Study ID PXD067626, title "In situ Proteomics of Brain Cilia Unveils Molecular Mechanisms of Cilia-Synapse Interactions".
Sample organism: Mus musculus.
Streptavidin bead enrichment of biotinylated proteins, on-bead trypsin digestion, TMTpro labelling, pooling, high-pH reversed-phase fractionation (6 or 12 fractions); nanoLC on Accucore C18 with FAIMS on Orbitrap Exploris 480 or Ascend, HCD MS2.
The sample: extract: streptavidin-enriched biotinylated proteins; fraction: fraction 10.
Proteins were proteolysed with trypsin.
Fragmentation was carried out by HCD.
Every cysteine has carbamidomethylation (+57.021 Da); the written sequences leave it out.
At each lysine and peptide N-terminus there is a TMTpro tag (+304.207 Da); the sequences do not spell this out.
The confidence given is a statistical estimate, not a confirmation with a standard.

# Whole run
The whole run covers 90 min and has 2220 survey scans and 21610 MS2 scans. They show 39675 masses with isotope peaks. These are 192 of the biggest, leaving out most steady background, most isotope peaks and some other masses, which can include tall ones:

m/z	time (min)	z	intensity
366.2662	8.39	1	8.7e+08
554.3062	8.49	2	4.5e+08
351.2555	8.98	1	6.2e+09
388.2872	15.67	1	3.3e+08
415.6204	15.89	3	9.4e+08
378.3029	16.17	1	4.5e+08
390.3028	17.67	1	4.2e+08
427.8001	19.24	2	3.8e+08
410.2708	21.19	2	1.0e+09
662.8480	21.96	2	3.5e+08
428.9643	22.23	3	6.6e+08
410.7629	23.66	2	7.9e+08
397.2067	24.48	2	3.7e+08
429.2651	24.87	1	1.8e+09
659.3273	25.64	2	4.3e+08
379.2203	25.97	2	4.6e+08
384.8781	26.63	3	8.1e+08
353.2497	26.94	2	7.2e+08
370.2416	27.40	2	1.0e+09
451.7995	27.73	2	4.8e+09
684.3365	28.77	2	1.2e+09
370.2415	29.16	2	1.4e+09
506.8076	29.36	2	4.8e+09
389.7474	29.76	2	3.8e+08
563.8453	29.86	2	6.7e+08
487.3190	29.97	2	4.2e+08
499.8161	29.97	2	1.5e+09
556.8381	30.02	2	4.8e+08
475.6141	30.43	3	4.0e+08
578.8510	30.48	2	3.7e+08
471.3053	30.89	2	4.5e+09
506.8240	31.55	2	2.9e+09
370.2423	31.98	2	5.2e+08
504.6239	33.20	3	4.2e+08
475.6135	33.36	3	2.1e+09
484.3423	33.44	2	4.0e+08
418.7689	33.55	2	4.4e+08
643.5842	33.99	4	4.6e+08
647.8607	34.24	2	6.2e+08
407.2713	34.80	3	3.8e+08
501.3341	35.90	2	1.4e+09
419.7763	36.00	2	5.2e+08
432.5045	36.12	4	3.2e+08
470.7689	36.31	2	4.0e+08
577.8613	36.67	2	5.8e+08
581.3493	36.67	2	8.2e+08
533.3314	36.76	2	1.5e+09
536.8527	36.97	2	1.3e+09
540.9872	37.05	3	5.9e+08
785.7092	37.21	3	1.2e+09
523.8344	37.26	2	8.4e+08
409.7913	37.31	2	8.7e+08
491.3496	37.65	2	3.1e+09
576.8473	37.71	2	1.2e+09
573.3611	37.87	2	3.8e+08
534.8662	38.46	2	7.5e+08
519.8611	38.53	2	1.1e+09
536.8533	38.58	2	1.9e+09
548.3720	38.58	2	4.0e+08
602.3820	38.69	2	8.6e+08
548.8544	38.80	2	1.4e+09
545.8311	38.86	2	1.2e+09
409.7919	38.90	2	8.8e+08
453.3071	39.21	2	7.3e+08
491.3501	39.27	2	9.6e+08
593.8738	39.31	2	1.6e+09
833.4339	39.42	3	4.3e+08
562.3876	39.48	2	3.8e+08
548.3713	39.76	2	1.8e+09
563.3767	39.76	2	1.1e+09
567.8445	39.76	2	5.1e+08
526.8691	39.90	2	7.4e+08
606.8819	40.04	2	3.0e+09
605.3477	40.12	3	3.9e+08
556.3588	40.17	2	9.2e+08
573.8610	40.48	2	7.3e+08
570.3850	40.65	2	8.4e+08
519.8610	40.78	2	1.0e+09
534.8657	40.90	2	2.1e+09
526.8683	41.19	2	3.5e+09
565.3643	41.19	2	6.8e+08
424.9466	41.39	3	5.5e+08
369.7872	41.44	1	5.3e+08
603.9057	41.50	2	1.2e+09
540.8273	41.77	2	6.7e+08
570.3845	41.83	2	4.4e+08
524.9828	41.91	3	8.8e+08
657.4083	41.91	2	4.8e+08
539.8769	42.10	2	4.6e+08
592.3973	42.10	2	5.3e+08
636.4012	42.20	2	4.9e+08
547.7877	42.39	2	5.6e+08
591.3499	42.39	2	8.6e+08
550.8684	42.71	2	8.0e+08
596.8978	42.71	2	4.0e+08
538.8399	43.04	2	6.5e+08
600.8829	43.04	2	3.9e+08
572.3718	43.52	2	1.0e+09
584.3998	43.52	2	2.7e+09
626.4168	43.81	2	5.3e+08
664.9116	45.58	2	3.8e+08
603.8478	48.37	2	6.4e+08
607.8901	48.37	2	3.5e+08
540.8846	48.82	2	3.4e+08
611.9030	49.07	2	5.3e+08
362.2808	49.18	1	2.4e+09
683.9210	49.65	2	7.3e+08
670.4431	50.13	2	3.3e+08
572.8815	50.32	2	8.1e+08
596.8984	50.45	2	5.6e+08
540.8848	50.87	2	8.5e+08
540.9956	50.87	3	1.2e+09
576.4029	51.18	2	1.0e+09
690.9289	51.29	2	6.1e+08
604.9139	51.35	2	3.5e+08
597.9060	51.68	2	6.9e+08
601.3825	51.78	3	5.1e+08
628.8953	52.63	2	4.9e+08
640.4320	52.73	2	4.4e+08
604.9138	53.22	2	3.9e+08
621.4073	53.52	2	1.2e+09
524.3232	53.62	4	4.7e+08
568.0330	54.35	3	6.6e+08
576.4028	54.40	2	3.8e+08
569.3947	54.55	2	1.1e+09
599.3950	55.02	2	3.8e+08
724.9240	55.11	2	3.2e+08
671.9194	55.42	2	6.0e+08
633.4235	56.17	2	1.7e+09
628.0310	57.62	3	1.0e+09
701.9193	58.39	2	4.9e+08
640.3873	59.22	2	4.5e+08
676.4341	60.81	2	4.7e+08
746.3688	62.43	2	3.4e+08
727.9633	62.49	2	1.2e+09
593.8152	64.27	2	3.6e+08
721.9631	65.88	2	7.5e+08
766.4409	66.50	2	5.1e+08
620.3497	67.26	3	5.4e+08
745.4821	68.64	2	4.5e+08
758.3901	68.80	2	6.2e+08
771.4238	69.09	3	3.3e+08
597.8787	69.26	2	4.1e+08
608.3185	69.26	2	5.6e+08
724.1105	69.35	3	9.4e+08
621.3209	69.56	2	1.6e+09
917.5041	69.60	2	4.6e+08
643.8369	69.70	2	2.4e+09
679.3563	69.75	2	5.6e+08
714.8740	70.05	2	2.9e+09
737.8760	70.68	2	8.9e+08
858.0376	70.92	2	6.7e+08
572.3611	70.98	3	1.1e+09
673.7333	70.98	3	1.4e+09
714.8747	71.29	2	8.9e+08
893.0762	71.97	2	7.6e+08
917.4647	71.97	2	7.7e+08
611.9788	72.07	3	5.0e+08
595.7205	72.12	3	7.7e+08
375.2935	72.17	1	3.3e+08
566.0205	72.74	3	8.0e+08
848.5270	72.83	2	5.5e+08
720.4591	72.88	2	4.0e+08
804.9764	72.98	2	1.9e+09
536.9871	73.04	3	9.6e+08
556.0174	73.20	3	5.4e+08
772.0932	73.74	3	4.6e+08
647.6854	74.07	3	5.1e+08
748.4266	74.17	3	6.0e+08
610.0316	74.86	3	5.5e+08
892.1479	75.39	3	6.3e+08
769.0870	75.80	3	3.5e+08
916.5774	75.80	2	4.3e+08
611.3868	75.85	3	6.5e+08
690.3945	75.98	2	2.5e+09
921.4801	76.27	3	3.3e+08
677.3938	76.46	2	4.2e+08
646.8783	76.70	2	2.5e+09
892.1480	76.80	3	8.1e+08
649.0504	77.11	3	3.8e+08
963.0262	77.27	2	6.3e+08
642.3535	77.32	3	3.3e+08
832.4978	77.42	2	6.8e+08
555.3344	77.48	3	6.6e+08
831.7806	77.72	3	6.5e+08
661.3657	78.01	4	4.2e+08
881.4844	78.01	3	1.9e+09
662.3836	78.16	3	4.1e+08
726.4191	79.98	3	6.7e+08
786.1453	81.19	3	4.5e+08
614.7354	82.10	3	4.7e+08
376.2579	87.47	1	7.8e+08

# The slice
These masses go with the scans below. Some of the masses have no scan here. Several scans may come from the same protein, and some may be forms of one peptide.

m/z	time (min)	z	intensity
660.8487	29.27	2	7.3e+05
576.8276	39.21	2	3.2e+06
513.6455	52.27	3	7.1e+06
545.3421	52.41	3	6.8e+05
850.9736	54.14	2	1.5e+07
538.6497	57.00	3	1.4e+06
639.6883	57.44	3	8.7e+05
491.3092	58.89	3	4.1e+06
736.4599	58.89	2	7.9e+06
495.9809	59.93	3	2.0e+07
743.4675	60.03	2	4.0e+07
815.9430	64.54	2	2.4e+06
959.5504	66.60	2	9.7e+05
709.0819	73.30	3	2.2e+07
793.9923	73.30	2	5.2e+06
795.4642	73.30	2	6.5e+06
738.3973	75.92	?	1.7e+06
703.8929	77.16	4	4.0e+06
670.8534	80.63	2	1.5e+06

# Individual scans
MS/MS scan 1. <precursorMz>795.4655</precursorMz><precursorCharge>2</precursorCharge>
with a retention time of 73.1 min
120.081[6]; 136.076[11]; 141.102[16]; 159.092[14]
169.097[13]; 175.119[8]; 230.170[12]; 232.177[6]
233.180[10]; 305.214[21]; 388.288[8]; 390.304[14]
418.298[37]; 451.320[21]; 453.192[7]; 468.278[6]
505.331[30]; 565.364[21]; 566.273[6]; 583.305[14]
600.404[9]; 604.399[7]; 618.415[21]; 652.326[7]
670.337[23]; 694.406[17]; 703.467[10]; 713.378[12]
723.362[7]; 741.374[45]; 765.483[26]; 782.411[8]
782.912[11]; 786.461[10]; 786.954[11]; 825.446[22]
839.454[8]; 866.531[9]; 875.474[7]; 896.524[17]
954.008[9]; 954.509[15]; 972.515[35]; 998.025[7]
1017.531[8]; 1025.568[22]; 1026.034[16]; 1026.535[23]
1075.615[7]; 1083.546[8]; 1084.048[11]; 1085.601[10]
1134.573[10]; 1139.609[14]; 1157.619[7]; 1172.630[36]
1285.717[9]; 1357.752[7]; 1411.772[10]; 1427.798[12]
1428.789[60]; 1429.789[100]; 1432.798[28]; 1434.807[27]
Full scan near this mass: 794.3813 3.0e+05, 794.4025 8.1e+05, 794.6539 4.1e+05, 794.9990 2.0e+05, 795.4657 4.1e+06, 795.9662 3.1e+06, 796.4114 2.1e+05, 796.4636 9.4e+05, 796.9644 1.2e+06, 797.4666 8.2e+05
Peaks accounted for: y1+ +K = 451.320; y2+ +N = 565.364; y3+ +E = 694.406; y4+ +M = 825.446; y5+ +F = 972.515; y6+ +I = 1085.601; y7+ +S = 1172.630; b1+ +L = 418.298; b2+ +S = 505.331; b3+ +I = 618.415; b4+ +F = 765.483; b5+ +M = 896.524; b6+ +E = 1025.568; b7+ +N = 1139.609; y5-H2O+ = 954.509; b3-H2O+ = 600.404; a1+ = 390.304; parent-H2O++ = 786.461; parent-NH3++ = 786.954; imm F = 120.081; cleaved tag = 305.214
Proposed peptides:
* LSIFMENK | near certain
Source protein: Kinesin-associated protein 3 (Kifap3, P70188)

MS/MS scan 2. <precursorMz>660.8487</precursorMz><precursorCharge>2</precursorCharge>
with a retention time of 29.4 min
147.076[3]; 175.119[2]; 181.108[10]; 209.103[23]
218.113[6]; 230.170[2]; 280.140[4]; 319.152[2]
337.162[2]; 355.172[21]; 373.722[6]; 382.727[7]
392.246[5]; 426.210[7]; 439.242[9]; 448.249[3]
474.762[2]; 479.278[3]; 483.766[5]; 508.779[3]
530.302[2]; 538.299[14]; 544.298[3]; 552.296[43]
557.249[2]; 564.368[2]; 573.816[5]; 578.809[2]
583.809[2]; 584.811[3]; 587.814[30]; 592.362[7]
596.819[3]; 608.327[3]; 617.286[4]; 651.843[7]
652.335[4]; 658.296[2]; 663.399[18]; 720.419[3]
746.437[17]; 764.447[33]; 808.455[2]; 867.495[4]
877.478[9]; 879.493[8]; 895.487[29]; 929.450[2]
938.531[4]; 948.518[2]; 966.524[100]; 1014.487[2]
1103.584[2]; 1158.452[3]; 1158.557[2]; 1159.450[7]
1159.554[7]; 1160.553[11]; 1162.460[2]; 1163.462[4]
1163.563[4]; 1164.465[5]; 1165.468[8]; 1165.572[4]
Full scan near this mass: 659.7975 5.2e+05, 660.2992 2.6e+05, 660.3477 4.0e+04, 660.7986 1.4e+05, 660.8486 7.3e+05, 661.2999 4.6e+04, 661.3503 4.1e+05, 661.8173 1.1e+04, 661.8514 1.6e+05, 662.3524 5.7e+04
Peaks accounted for: y1+ +Q = 147.076; y2+ +A = 218.113; y3+ +H = 355.172; y4+ +A = 426.210; y5+ +M = 557.249; y6+ +T = 658.296; y9+ +SLA = 929.450; b1+ +S = 392.246; b2+ +S = 479.278; b3+ +L = 592.362; b4+ +A = 663.399; b5+ +T = 764.447; b6+ +M = 895.487; b7+ +A = 966.524; b8+ +H = 1103.584; b8++ = 552.296; b9++ +A = 587.814; y3-H2O+ = 337.162; b5-H2O+ = 746.437; b6-H2O+ = 877.478; b7-H2O+ = 948.518; b9-H2O++ = 578.809; a3+ = 564.368; a6+ = 867.495; a7+ = 938.531; parent-H2O++ = 651.843; parent-NH3++ = 652.335; int AH-CO = 181.108; int AH = 209.103; int AHA = 280.140
Proposed peptides:
* SSLATMAHAQ | near certain
Source protein: 2-oxoglutarate dehydrogenase complex component E1 (Ogdh, Q60597)

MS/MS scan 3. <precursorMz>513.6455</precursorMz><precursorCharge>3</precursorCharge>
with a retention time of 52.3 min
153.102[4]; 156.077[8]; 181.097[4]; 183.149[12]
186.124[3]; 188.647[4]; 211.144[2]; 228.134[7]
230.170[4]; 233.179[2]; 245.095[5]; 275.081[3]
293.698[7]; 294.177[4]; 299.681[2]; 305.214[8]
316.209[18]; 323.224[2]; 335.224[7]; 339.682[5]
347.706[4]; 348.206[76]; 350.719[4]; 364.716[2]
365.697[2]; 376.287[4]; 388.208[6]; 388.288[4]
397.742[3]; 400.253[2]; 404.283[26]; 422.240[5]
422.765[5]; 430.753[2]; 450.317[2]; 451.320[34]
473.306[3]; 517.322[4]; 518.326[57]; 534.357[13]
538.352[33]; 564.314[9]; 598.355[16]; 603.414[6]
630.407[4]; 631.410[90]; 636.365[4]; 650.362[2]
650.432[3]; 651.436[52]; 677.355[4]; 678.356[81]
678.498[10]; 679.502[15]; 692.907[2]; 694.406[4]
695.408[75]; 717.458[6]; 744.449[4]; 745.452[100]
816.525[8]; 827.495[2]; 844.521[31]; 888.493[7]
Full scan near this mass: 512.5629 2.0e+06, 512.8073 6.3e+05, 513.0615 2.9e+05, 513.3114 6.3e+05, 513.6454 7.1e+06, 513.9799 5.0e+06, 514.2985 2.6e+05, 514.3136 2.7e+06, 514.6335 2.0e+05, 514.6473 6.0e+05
Peaks accounted for: y1+ +K = 451.320; y2+ +M(ox) = 598.355; y2++ = 299.681; y3+ +P = 695.408; y3++ = 348.206; y4++ +V = 397.742; b1+ +V = 404.283; b2+ +N = 518.326; b3+ +I = 631.410; b4+ +N = 745.452; b5+ +V = 844.521; y2-CH4SO+ = 534.357; y3-CH4SO++ = 316.209; b5-NH3+ = 827.495; a1+ = 376.287; a3+ = 603.414; a4+ = 717.458; a5+ = 816.525; int NI = 228.134; int PM(ox) = 245.095; cleaved tag = 305.214
Proposed peptides:
* VNINVPM(ox)K | near certain
Source protein: Cullin-1 (Cul1, Q9WTX6)

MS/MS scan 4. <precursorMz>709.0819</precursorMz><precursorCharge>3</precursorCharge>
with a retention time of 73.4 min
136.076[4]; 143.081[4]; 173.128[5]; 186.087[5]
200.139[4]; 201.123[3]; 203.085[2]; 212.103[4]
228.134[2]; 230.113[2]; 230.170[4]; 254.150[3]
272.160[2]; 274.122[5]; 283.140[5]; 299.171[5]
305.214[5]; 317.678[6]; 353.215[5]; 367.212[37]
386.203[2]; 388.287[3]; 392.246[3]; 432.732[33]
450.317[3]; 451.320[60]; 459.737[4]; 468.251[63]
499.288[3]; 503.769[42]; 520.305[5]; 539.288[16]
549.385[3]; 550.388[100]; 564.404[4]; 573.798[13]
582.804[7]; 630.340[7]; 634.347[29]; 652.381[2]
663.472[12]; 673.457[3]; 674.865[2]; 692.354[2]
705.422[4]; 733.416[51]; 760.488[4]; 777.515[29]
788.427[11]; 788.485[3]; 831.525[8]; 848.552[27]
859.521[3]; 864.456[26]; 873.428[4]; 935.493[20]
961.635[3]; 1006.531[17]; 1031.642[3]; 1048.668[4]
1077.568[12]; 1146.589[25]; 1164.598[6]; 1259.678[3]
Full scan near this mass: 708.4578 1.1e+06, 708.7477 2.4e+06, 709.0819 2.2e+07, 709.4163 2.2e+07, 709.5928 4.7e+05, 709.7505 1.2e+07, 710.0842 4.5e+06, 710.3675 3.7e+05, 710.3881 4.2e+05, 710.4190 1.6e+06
Peaks accounted for: y1+ +K = 451.320; y2+ +V = 550.388; y3+ +I = 663.472; y4+ +N = 777.515; y5+ +A = 848.552; y6+ +I = 961.635; y7+ +S = 1048.668; b1+ +S = 392.246; b2+ +Q = 520.305; b3+ +N = 634.347; b4+ +V = 733.416; b5+ +M = 864.456; b6+ +A = 935.493; b7+ +A = 1006.531; b8+ +A = 1077.568; b9+ +S = 1164.598; y4-NH3+ = 760.488; y5-NH3+ = 831.525; y7-NH3+ = 1031.642; b9-H2O+ = 1146.589; b10-H2O+ = 1259.678; a4+ = 705.422; int AA = 143.081; int SI-CO = 173.128; int AN = 186.087; int NI-CO = 200.139; int SI = 201.123; int MA = 203.085; int AAS-H2O = 212.103; int NI = 228.134; int AAS = 230.113; int ASI-H2O = 254.150; int ASI = 272.160; int MAA = 274.122; int IAN = 299.171; int SIAN = 386.203; cleaved tag = 305.214
Proposed peptides:
* SQNVMAAASIANIVK | near certain
Source protein: T-complex protein 1 subunit alpha (Tcp1, P11983)

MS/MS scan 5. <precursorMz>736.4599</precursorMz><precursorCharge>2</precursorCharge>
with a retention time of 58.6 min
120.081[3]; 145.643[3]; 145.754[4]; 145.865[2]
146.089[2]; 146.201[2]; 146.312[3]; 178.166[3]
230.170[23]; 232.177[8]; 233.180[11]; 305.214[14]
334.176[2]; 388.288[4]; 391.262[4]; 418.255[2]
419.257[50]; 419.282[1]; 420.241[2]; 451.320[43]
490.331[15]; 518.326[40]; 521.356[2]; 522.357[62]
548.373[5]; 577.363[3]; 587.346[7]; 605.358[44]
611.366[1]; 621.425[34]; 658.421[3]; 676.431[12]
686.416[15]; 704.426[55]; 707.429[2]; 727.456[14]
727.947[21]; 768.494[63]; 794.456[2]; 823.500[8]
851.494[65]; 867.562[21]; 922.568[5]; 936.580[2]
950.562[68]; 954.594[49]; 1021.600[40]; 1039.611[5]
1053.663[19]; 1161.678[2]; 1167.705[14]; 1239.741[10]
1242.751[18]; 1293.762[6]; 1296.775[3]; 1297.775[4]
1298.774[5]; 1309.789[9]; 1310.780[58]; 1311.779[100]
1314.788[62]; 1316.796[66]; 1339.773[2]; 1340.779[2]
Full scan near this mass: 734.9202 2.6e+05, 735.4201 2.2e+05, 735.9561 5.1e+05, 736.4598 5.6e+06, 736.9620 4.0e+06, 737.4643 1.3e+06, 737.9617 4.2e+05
Peaks accounted for: y1+ +K = 451.320; y2+ +A = 522.357; y3+ +V = 621.425; y4+ +F = 768.494; y5+ +V = 867.562; y6+ +S = 954.594; y7+ +V = 1053.663; b1+ +N = 419.257; b2+ +V = 518.326; b3+ +S = 605.358; b4+ +V = 704.426; b5+ +F = 851.494; b6+ +V = 950.562; b7+ +A = 1021.600; y6-H2O+ = 936.580; b3-H2O+ = 587.346; b4-H2O+ = 686.416; a1+ = 391.262; a2+ = 490.331; a3+ = 577.363; a4+ = 676.431; a5+ = 823.500; a6+ = 922.568; parent-H2O++ = 727.456; parent-NH3++ = 727.947; int SVF = 334.176; imm F = 120.081; cleaved tag = 305.214
Proposed peptides:
* NVSVFVAK | near certain
Source protein: Peroxisomal membrane protein 2 (Pxmp2, P42925)

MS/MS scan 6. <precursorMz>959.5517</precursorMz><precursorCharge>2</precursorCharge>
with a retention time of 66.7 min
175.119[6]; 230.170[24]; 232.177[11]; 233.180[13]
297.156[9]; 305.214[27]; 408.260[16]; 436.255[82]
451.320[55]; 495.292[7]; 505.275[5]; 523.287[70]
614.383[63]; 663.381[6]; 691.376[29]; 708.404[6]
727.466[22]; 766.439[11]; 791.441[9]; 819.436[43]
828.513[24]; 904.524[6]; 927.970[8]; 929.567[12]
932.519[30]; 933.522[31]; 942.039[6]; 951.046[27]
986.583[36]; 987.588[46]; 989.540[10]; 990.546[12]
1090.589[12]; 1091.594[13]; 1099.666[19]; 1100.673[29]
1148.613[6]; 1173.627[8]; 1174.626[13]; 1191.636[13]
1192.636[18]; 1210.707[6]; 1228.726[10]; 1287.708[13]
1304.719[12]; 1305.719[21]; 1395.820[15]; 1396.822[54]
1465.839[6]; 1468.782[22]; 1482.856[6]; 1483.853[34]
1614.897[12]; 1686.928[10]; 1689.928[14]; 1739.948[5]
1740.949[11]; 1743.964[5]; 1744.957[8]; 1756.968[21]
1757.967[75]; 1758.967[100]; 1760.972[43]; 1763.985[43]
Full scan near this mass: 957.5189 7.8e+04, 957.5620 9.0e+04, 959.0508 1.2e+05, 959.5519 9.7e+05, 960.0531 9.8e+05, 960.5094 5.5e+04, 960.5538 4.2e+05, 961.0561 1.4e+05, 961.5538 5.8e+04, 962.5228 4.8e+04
Peaks accounted for: y1+ +K = 451.320; y2+ +Y = 614.383; y3+ +I = 727.466; y4+ +T = 828.513; y5+ +T = 929.567; y6+ +G = 986.583; y7+ +L = 1099.666; y10+ +PAQ = 1395.820; y11+ +S = 1482.856; b1+ +M = 436.255; b2+ +S = 523.287; b4+ +PA = 691.376; b5+ +Q = 819.436; b6+ +L = 932.519; b7+ +G = 989.540; b8+ +T = 1090.589; b9+ +T = 1191.636; b10+ +I = 1304.719; y8-NH3+ = 1210.707; b2-H2O+ = 505.275; b9-H2O+ = 1173.627; a1+ = 408.260; a2+ = 495.292; a4+ = 663.381; a5+ = 791.441; a6+ = 904.524; parent-NH3++ = 951.046; int PAQ = 297.156; cleaved tag = 305.214; b6+ M+1 = 933.522; b7+ M+1 = 990.546; b8+ M+1 = 1091.594; b9+ M+1 = 1192.636
Proposed peptides:
* MSPAQLGTTIYK | near certain
Source protein: Succinate--CoA ligase [ADP/GDP-forming] subunit alpha, mitochondrial (Suclg1, Q9WUM5)

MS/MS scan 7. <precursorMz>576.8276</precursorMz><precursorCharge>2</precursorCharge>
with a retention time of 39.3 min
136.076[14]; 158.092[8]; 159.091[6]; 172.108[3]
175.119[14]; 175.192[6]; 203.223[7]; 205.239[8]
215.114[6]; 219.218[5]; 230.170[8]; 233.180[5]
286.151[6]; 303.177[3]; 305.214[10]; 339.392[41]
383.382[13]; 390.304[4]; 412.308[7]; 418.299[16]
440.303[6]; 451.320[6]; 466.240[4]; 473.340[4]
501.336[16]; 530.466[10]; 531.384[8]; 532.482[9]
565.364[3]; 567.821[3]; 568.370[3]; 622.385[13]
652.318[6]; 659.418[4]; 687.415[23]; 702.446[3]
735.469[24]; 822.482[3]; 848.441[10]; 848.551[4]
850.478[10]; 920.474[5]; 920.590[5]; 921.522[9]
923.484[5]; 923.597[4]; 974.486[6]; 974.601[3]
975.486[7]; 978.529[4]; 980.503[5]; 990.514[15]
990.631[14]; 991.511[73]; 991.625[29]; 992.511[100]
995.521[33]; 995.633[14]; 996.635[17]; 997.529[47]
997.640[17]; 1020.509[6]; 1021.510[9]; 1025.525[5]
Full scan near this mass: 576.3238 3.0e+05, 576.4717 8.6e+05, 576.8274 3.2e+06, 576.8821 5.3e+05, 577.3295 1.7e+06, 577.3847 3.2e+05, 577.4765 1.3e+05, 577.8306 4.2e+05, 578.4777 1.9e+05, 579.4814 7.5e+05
Peaks accounted for: y1+ +R = 175.119; y3+ +AG = 303.177; y4+ +Y = 466.240; y5+ +W = 652.318; b2+ +PV = 501.336; b3+ +W = 687.415; b4+ +Y = 850.478; b5+ +A = 921.522; b6+ +G = 978.529; y1-NH3+ = 158.092; y2-NH3+ = 215.114; y3-NH3+ = 286.151; a2+ = 473.340; a3+ = 659.418; a4+ = 822.482; parent-H2O++ = 567.821; imm Y = 136.076; imm W = 159.091; cleaved tag = 305.214
Proposed peptides:
* PVWYAGR | very likely
Source protein: 2-oxoglutarate dehydrogenase complex component E1 (Ogdh, Q60597)

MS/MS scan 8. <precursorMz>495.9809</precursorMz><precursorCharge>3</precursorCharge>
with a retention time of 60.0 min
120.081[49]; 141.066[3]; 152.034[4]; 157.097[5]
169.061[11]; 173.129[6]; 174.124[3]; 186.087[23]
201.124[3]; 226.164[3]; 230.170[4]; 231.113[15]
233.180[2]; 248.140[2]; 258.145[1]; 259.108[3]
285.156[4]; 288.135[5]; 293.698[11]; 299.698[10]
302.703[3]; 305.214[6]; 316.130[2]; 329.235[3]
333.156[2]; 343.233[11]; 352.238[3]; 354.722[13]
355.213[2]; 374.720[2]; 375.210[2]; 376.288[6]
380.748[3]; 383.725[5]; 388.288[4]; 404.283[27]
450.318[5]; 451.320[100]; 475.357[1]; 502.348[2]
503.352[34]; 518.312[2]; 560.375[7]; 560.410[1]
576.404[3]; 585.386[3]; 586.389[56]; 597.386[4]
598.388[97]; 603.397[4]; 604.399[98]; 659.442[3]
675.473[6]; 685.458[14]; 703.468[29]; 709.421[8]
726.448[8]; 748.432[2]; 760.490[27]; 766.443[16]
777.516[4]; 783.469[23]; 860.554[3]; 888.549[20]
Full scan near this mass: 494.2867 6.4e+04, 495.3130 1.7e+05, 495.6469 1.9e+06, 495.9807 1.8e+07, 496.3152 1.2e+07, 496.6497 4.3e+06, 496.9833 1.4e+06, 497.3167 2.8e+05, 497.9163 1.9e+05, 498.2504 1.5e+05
Peaks accounted for: y1+ +K = 451.320; y1++ = 226.164; y2+ +F = 598.388; y2++ = 299.698; y3+ +Q = 726.448; y4+ +G = 783.469; b1+ +V = 404.283; b2+ +V = 503.352; b3+ +T = 604.399; b4+ +V = 703.468; b5+ +G = 760.490; b6+ +Q = 888.549; y3-NH3+ = 709.421; y3-NH3++ = 355.213; y4-NH3+ = 766.443; y4-NH3++ = 383.725; b3-H2O+ = 586.389; b4-H2O+ = 685.458; a1+ = 376.288; a2+ = 475.357; a3+ = 576.404; a4+ = 675.473; a6+ = 860.554; int VG = 157.097; int VT-CO = 173.129; int GQ = 186.087; int VT = 201.124; int TVG = 258.145; int VGQ = 285.156; int GQF = 333.156; imm F = 120.081; cleaved tag = 305.214
Proposed peptides:
* VVTVGQFK | near certain
Source protein: Vacuolar protein sorting-associated protein 29 (Vps29, Q9QZ88)

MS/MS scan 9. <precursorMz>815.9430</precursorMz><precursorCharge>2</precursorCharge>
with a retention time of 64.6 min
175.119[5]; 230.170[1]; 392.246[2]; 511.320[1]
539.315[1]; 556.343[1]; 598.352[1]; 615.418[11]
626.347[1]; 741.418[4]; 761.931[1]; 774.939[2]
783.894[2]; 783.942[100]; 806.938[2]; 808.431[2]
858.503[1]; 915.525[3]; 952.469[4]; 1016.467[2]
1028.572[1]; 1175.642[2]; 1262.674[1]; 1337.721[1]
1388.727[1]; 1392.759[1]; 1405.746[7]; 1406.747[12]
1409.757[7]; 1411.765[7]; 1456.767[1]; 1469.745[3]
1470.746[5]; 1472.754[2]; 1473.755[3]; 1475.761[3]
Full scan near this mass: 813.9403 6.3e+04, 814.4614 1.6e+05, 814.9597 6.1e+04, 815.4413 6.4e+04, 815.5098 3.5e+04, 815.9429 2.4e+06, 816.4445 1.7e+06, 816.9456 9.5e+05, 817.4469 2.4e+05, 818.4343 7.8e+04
Peaks accounted for: y1+ +R = 175.119; y5+ = 615.418; y7+ +QD = 858.503; b1+ +S = 392.246; b2+ +F = 539.315; b3+ +S = 626.347; b6+ +M(ox)QD = 1016.467; b10+ = 1456.767; y9-CH4SO+ = 1028.572; y10-CH4SO+ = 1175.642; b6-CH4SO+ = 952.469; b10-CH4SO+ = 1392.759; a2+ = 511.320; a3+ = 598.352; parent-CH4SO++ = 783.942; parent-H2O++ = 806.938
Proposed peptides:
* SFSM(ox)QDLTLIR | very likely
Source protein: Receptor expression-enhancing protein 2 (Reep2, Q8VCD6)

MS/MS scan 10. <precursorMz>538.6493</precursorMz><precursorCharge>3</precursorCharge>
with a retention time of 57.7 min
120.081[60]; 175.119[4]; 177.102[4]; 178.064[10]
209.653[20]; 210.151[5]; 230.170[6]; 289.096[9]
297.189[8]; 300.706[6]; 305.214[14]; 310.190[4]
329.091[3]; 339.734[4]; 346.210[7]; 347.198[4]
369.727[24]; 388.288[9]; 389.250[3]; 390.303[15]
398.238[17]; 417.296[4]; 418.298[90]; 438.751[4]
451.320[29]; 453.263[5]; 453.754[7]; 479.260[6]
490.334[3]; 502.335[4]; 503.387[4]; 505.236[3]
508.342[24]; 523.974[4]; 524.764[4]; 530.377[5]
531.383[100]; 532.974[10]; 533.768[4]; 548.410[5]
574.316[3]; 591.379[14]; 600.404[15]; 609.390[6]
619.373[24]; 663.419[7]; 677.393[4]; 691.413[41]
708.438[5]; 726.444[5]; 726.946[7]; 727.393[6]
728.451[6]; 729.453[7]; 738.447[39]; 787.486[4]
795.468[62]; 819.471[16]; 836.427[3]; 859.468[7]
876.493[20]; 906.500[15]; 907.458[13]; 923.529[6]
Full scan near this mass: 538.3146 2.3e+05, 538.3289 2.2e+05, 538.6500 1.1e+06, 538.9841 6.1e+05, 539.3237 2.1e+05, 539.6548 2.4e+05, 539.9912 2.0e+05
Peaks accounted for: y1+ +K = 451.320; y2+ +G = 508.342; y3+ +T(-h2o) = 591.379; y4+ +F = 738.447; y4++ = 369.727; y5+ +G = 795.468; y5++ = 398.238; y6+ +Q = 923.529; b1+ +I = 418.298; b2+ +I = 531.383; b3+ +C = 691.413; b4+ +Q = 819.471; b5+ +G = 876.493; y2-H2O+ = 490.334; y6-NH3+ = 906.500; y6-H2O++ = 453.263; y6-NH3++ = 453.754; y7-NH3++ = 533.768; b5-NH3+ = 859.468; a1+ = 390.303; a2+ = 503.387; a3+ = 663.419; parent-NH3+++ = 532.974; int CQ = 289.096; imm F = 120.081; cleaved tag = 305.214
Proposed peptides:
* IICQGFT(-h2o)GK | very likely
Source protein: Succinate--CoA ligase [ADP/GDP-forming] subunit alpha, mitochondrial (Suclg1, Q9WUM5)

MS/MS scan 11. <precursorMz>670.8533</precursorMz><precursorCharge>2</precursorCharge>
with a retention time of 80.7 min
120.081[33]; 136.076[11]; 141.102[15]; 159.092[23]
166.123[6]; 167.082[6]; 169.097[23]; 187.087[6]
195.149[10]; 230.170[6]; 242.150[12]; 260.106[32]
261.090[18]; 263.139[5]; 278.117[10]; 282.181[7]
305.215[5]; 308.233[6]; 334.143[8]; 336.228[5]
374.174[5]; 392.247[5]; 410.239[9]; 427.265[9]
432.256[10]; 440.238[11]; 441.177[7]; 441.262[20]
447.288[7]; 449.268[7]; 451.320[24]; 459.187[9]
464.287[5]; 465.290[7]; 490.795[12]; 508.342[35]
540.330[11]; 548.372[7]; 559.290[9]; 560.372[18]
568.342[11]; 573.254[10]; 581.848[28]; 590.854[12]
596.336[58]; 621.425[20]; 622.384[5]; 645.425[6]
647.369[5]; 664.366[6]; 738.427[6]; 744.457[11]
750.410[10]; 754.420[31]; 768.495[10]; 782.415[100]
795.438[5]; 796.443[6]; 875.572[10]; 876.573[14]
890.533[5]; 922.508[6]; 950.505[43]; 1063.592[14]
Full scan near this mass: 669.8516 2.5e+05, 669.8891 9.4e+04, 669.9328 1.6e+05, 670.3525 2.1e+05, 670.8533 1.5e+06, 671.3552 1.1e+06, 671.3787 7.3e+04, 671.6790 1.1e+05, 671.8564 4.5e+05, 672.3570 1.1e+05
Peaks accounted for: y2+ +QM = 278.117; y5+ +PAL = 559.290; b1+ +S = 392.247; b2+ +G = 449.268; b3+ +F = 596.336; b4+ +W = 782.415; b6+ +PA = 950.505; b7+ +L = 1063.592; y2-H2O+ = 260.106; y2-NH3+ = 261.090; y3-NH3+ = 374.174; a3+ = 568.342; a4+ = 754.420; a6+ = 922.508; int PAL = 282.181; int PALQ = 410.239; imm F = 120.081; imm W = 159.092; cleaved tag = 305.215
Proposed peptides:
* SGFWPALQM | near certain
Source protein: Peroxisomal membrane protein 2 (Pxmp2, P42925)

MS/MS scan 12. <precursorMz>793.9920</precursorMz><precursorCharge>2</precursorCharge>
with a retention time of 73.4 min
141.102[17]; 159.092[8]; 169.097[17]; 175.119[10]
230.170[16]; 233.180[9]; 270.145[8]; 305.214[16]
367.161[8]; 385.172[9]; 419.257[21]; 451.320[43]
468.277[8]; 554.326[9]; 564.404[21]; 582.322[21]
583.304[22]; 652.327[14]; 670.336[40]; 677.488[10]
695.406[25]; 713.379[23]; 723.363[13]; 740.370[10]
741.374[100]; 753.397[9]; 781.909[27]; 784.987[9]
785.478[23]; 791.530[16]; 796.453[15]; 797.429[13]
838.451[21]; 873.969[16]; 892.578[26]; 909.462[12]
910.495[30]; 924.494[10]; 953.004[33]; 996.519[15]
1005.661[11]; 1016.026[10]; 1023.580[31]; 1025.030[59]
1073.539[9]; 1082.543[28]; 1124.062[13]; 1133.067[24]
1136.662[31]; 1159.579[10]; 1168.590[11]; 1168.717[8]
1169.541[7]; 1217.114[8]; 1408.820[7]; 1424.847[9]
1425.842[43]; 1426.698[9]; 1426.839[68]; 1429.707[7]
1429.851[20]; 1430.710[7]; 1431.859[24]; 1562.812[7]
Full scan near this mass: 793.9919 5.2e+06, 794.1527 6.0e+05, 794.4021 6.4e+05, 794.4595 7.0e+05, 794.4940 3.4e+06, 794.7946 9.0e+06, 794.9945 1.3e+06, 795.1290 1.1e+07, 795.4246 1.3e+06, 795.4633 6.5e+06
Peaks accounted for: y1+ +K = 451.320; y2+ +L = 564.404; y3+ +L = 677.488; y4+ +N = 791.530; y5+ +T = 892.578; y6+ +L = 1005.661; y7+ +Y = 1168.717; b1+ +N = 419.257; b2+ +Y = 582.322; b3+ +L = 695.406; b4+ +T = 796.453; b5+ +N = 910.495; b6+ +L = 1023.580; b7+ +L = 1136.662; a2+ = 554.326; parent-H2O++ = 784.987; parent-NH3++ = 785.478; cleaved tag = 305.214
Proposed peptides:
* NYLTNLLK | near certain
Source protein: Cullin-1 (Cul1, Q9WTX6)

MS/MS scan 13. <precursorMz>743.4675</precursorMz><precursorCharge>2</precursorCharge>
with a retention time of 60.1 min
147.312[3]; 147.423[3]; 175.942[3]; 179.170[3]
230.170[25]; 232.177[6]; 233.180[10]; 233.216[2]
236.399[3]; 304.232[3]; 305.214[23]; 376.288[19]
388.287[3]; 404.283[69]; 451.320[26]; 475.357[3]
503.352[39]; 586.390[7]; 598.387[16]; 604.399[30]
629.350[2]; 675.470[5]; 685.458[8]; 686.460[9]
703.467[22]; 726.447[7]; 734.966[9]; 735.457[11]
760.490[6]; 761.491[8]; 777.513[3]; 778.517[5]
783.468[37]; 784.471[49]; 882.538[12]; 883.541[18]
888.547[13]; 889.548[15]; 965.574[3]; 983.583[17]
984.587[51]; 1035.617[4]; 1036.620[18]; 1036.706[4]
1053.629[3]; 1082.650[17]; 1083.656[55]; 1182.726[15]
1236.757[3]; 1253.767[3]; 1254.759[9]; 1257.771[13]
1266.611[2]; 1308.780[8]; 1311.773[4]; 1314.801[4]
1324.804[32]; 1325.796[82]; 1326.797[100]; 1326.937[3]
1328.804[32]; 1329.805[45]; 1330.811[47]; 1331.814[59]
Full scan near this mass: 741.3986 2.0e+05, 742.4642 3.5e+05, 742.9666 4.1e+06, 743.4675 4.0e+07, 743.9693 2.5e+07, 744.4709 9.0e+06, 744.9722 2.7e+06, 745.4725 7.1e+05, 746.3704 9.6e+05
The same neutral mass as scan 8, at another charge and at about the same time. Recurring here: scan 8's b3+, b4+, b5+, b6+, y1+, y2+, y3+ and y4+.
Peaks accounted for: y1+ +K = 451.320; y2+ +F = 598.387; y3+ +Q = 726.447; y4+ +G = 783.468; y5+ +V = 882.538; y6+ +T = 983.583; y7+ +V = 1082.650; b1+ +V = 404.283; b2+ +V = 503.352; b3+ +T = 604.399; b4+ +V = 703.467; b5+ +G = 760.490; b6+ +Q = 888.547; b7+ +F = 1035.617; y6-H2O+ = 965.574; b3-H2O+ = 586.390; b4-H2O+ = 685.458; a1+ = 376.288; a2+ = 475.357; a4+ = 675.470; cleaved tag = 305.214
Proposed peptides:
* VVTVGQFK | near certain
Source protein: Vacuolar protein sorting-associated protein 29 (Vps29, Q9QZ88)

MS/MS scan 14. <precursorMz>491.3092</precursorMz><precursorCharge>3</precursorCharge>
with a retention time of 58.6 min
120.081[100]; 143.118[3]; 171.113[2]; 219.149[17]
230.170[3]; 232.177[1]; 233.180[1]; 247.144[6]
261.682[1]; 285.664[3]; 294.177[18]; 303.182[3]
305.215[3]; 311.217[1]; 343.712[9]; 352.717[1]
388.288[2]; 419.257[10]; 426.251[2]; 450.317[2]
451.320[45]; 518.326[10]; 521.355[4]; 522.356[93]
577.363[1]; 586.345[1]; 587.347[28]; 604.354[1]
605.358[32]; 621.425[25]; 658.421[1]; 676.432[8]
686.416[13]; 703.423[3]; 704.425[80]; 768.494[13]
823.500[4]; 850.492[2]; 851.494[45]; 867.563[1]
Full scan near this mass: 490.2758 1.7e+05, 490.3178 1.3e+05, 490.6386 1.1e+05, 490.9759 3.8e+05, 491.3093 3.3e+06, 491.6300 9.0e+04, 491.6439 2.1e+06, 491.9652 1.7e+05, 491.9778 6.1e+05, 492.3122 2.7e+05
Same neutral mass as scan 5, in a different charge state and at about the same time. Shared peaks include that scan's b3+, b4+, b5+, y1+, y2+, y3+, y4+ and y5+.
Peaks accounted for: y1+ +K = 451.320; y2+ +A = 522.356; y2++ = 261.682; y3+ +V = 621.425; y3++ = 311.217; y4+ +F = 768.494; y5+ +V = 867.563; b1+ +N = 419.257; b2+ +V = 518.326; b3+ +S = 605.358; b4+ +V = 704.425; b5+ +F = 851.494; b3-H2O+ = 587.347; b4-H2O+ = 686.416; a3+ = 577.363; a4+ = 676.432; a5+ = 823.500; int VA-CO = 143.118; int VA = 171.113; int VF-CO = 219.149; int VF = 247.144; imm F = 120.081; cleaved tag = 305.215
Proposed peptides:
* NVSVFVAK | near certain
Source protein: Peroxisomal membrane protein 2 (Pxmp2, P42925)

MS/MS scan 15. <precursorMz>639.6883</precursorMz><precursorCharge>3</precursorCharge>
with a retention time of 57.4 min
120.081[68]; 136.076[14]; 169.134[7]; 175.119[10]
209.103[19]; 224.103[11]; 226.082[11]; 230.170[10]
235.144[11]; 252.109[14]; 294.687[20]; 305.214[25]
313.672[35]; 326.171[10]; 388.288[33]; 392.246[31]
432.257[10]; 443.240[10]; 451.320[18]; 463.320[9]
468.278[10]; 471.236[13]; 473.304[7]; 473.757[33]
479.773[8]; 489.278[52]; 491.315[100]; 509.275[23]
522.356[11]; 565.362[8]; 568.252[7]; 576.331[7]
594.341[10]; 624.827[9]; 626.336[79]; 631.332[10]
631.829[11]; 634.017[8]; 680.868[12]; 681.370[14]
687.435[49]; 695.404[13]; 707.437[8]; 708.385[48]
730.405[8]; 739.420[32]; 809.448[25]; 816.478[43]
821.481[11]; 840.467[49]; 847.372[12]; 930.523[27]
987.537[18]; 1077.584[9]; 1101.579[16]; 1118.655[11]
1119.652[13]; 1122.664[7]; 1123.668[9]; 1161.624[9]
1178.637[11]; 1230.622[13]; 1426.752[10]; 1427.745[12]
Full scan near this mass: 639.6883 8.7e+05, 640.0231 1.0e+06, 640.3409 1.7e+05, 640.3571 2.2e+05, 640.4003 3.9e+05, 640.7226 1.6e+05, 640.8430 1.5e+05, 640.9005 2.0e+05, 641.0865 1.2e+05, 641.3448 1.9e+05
Peaks accounted for: y1+ +R = 175.119; y4+ +GLS = 432.257; y5+ +G = 489.278; y6+ +H = 626.336; y6++ = 313.672; y7+ +I = 739.420; y8+ +T = 840.467; y9+ +F = 987.537; y10+ +N = 1101.579; y11+ +E = 1230.622; y13+ +PV = 1426.752; y14+++ +V = 509.275; b1+ +S = 392.246; b2+ +V = 491.315; b4+ +PV = 687.435; b5+ +E = 816.478; b6+ +N = 930.523; b7+ +F = 1077.584; b8+ +T = 1178.637; b2-H2O+ = 473.304; a2+ = 463.320; parent-NH3+++ = 634.017; int HGG = 252.109; int PVE = 326.171; imm F = 120.081; cleaved tag = 305.214; y13+ M+1 = 1427.745
Proposed peptides:
* SVPVENFTIHGGLSR | near certain
Source protein: 2-oxoglutarate dehydrogenase complex component E1 (Ogdh, Q60597)

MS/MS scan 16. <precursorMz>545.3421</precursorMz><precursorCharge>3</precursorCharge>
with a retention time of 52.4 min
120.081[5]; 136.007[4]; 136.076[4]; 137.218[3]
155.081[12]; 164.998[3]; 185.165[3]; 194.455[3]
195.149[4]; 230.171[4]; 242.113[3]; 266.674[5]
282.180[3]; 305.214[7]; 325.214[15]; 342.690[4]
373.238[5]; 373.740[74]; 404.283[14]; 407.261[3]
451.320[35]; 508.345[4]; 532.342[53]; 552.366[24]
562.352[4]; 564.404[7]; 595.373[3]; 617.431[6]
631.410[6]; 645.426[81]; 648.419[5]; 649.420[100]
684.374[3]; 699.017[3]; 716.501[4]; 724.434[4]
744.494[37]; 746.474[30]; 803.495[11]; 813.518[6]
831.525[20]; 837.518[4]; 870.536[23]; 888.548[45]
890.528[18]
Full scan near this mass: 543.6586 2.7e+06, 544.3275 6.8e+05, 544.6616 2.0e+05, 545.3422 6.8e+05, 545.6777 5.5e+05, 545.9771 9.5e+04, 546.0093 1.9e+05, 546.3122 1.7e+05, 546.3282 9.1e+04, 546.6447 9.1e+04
Peaks accounted for: y1+ +K = 451.320; y2+ +T = 552.366; y3+ +P = 649.420; y3++ = 325.214; y4+ +P = 746.474; y4++ = 373.740; y5+ +G = 803.495; y6+ +S = 890.528; b1+ +V = 404.283; b2+ +Q = 532.342; b3+ +L = 645.426; b4+ +V = 744.494; b5+ +S = 831.525; b6+ +G = 888.548; y3-H2O+ = 631.410; b5-H2O+ = 813.518; b6-H2O+ = 870.536; a3+ = 617.431; a4+ = 716.501; int GP = 155.081; int SGP = 242.113; cleaved tag = 305.214
Proposed peptides:
* VQLVSGPPTK | near certain
Source protein: Structural maintenance of chromosomes flexible hinge domain-containing protein 1 (Smchd1, Q6P5D8)

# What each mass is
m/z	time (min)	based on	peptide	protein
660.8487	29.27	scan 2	SSLATMAHAQ	Ogdh
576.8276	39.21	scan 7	PVWYAGR	Ogdh
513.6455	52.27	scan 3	VNINVPM(ox)K	Cul1
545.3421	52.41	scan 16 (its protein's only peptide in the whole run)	VQLVSGPPTK	Smchd1 (rests on one peptide)
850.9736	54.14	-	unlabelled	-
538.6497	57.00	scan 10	IICQGFT(-h2o)GK	Suclg1
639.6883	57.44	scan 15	SVPVENFTIHGGLSR	Ogdh
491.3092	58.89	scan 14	NVSVFVAK	Pxmp2
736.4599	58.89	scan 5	NVSVFVAK	Pxmp2
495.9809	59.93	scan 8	VVTVGQFK	Vps29
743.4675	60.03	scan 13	VVTVGQFK	Vps29
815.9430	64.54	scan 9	SFSM(ox)QDLTLIR	Reep2
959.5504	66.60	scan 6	MSPAQLGTTIYK	Suclg1
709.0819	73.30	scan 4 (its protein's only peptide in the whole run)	SQNVMAAASIANIVK	Tcp1 (rests on one peptide)
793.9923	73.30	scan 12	NYLTNLLK	Cul1
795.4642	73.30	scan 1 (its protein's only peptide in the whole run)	LSIFMENK	Kifap3 (rests on one peptide)
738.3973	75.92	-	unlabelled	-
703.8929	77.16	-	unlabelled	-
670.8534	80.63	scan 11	SGFWPALQM	Pxmp2

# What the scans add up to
- Scans 2, 7 and 15: 3 peptides of 2-oxoglutarate dehydrogenase complex component E1 (Ogdh, Q60597). These scans cover residues 102-111, 623-637 and 982-988 of its 1023 residues.
- Scans 3 and 12: 2 peptides of Cullin-1 (Cul1, Q9WTX6). These scans cover residues 98-105 and 682-689 of its 776 residues.
- Scans 5, 11 and 14: 2 peptides of Peroxisomal membrane protein 2 (Pxmp2, P42925). These scans cover residues 135-142 and 145-153 of its 194 residues.
- Scans 6 and 10: 2 peptides of Succinate--CoA ligase [ADP/GDP-forming] subunit alpha, mitochondrial (Suclg1, Q9WUM5). These scans cover residues 58-66 and 327-338 of its 346 residues.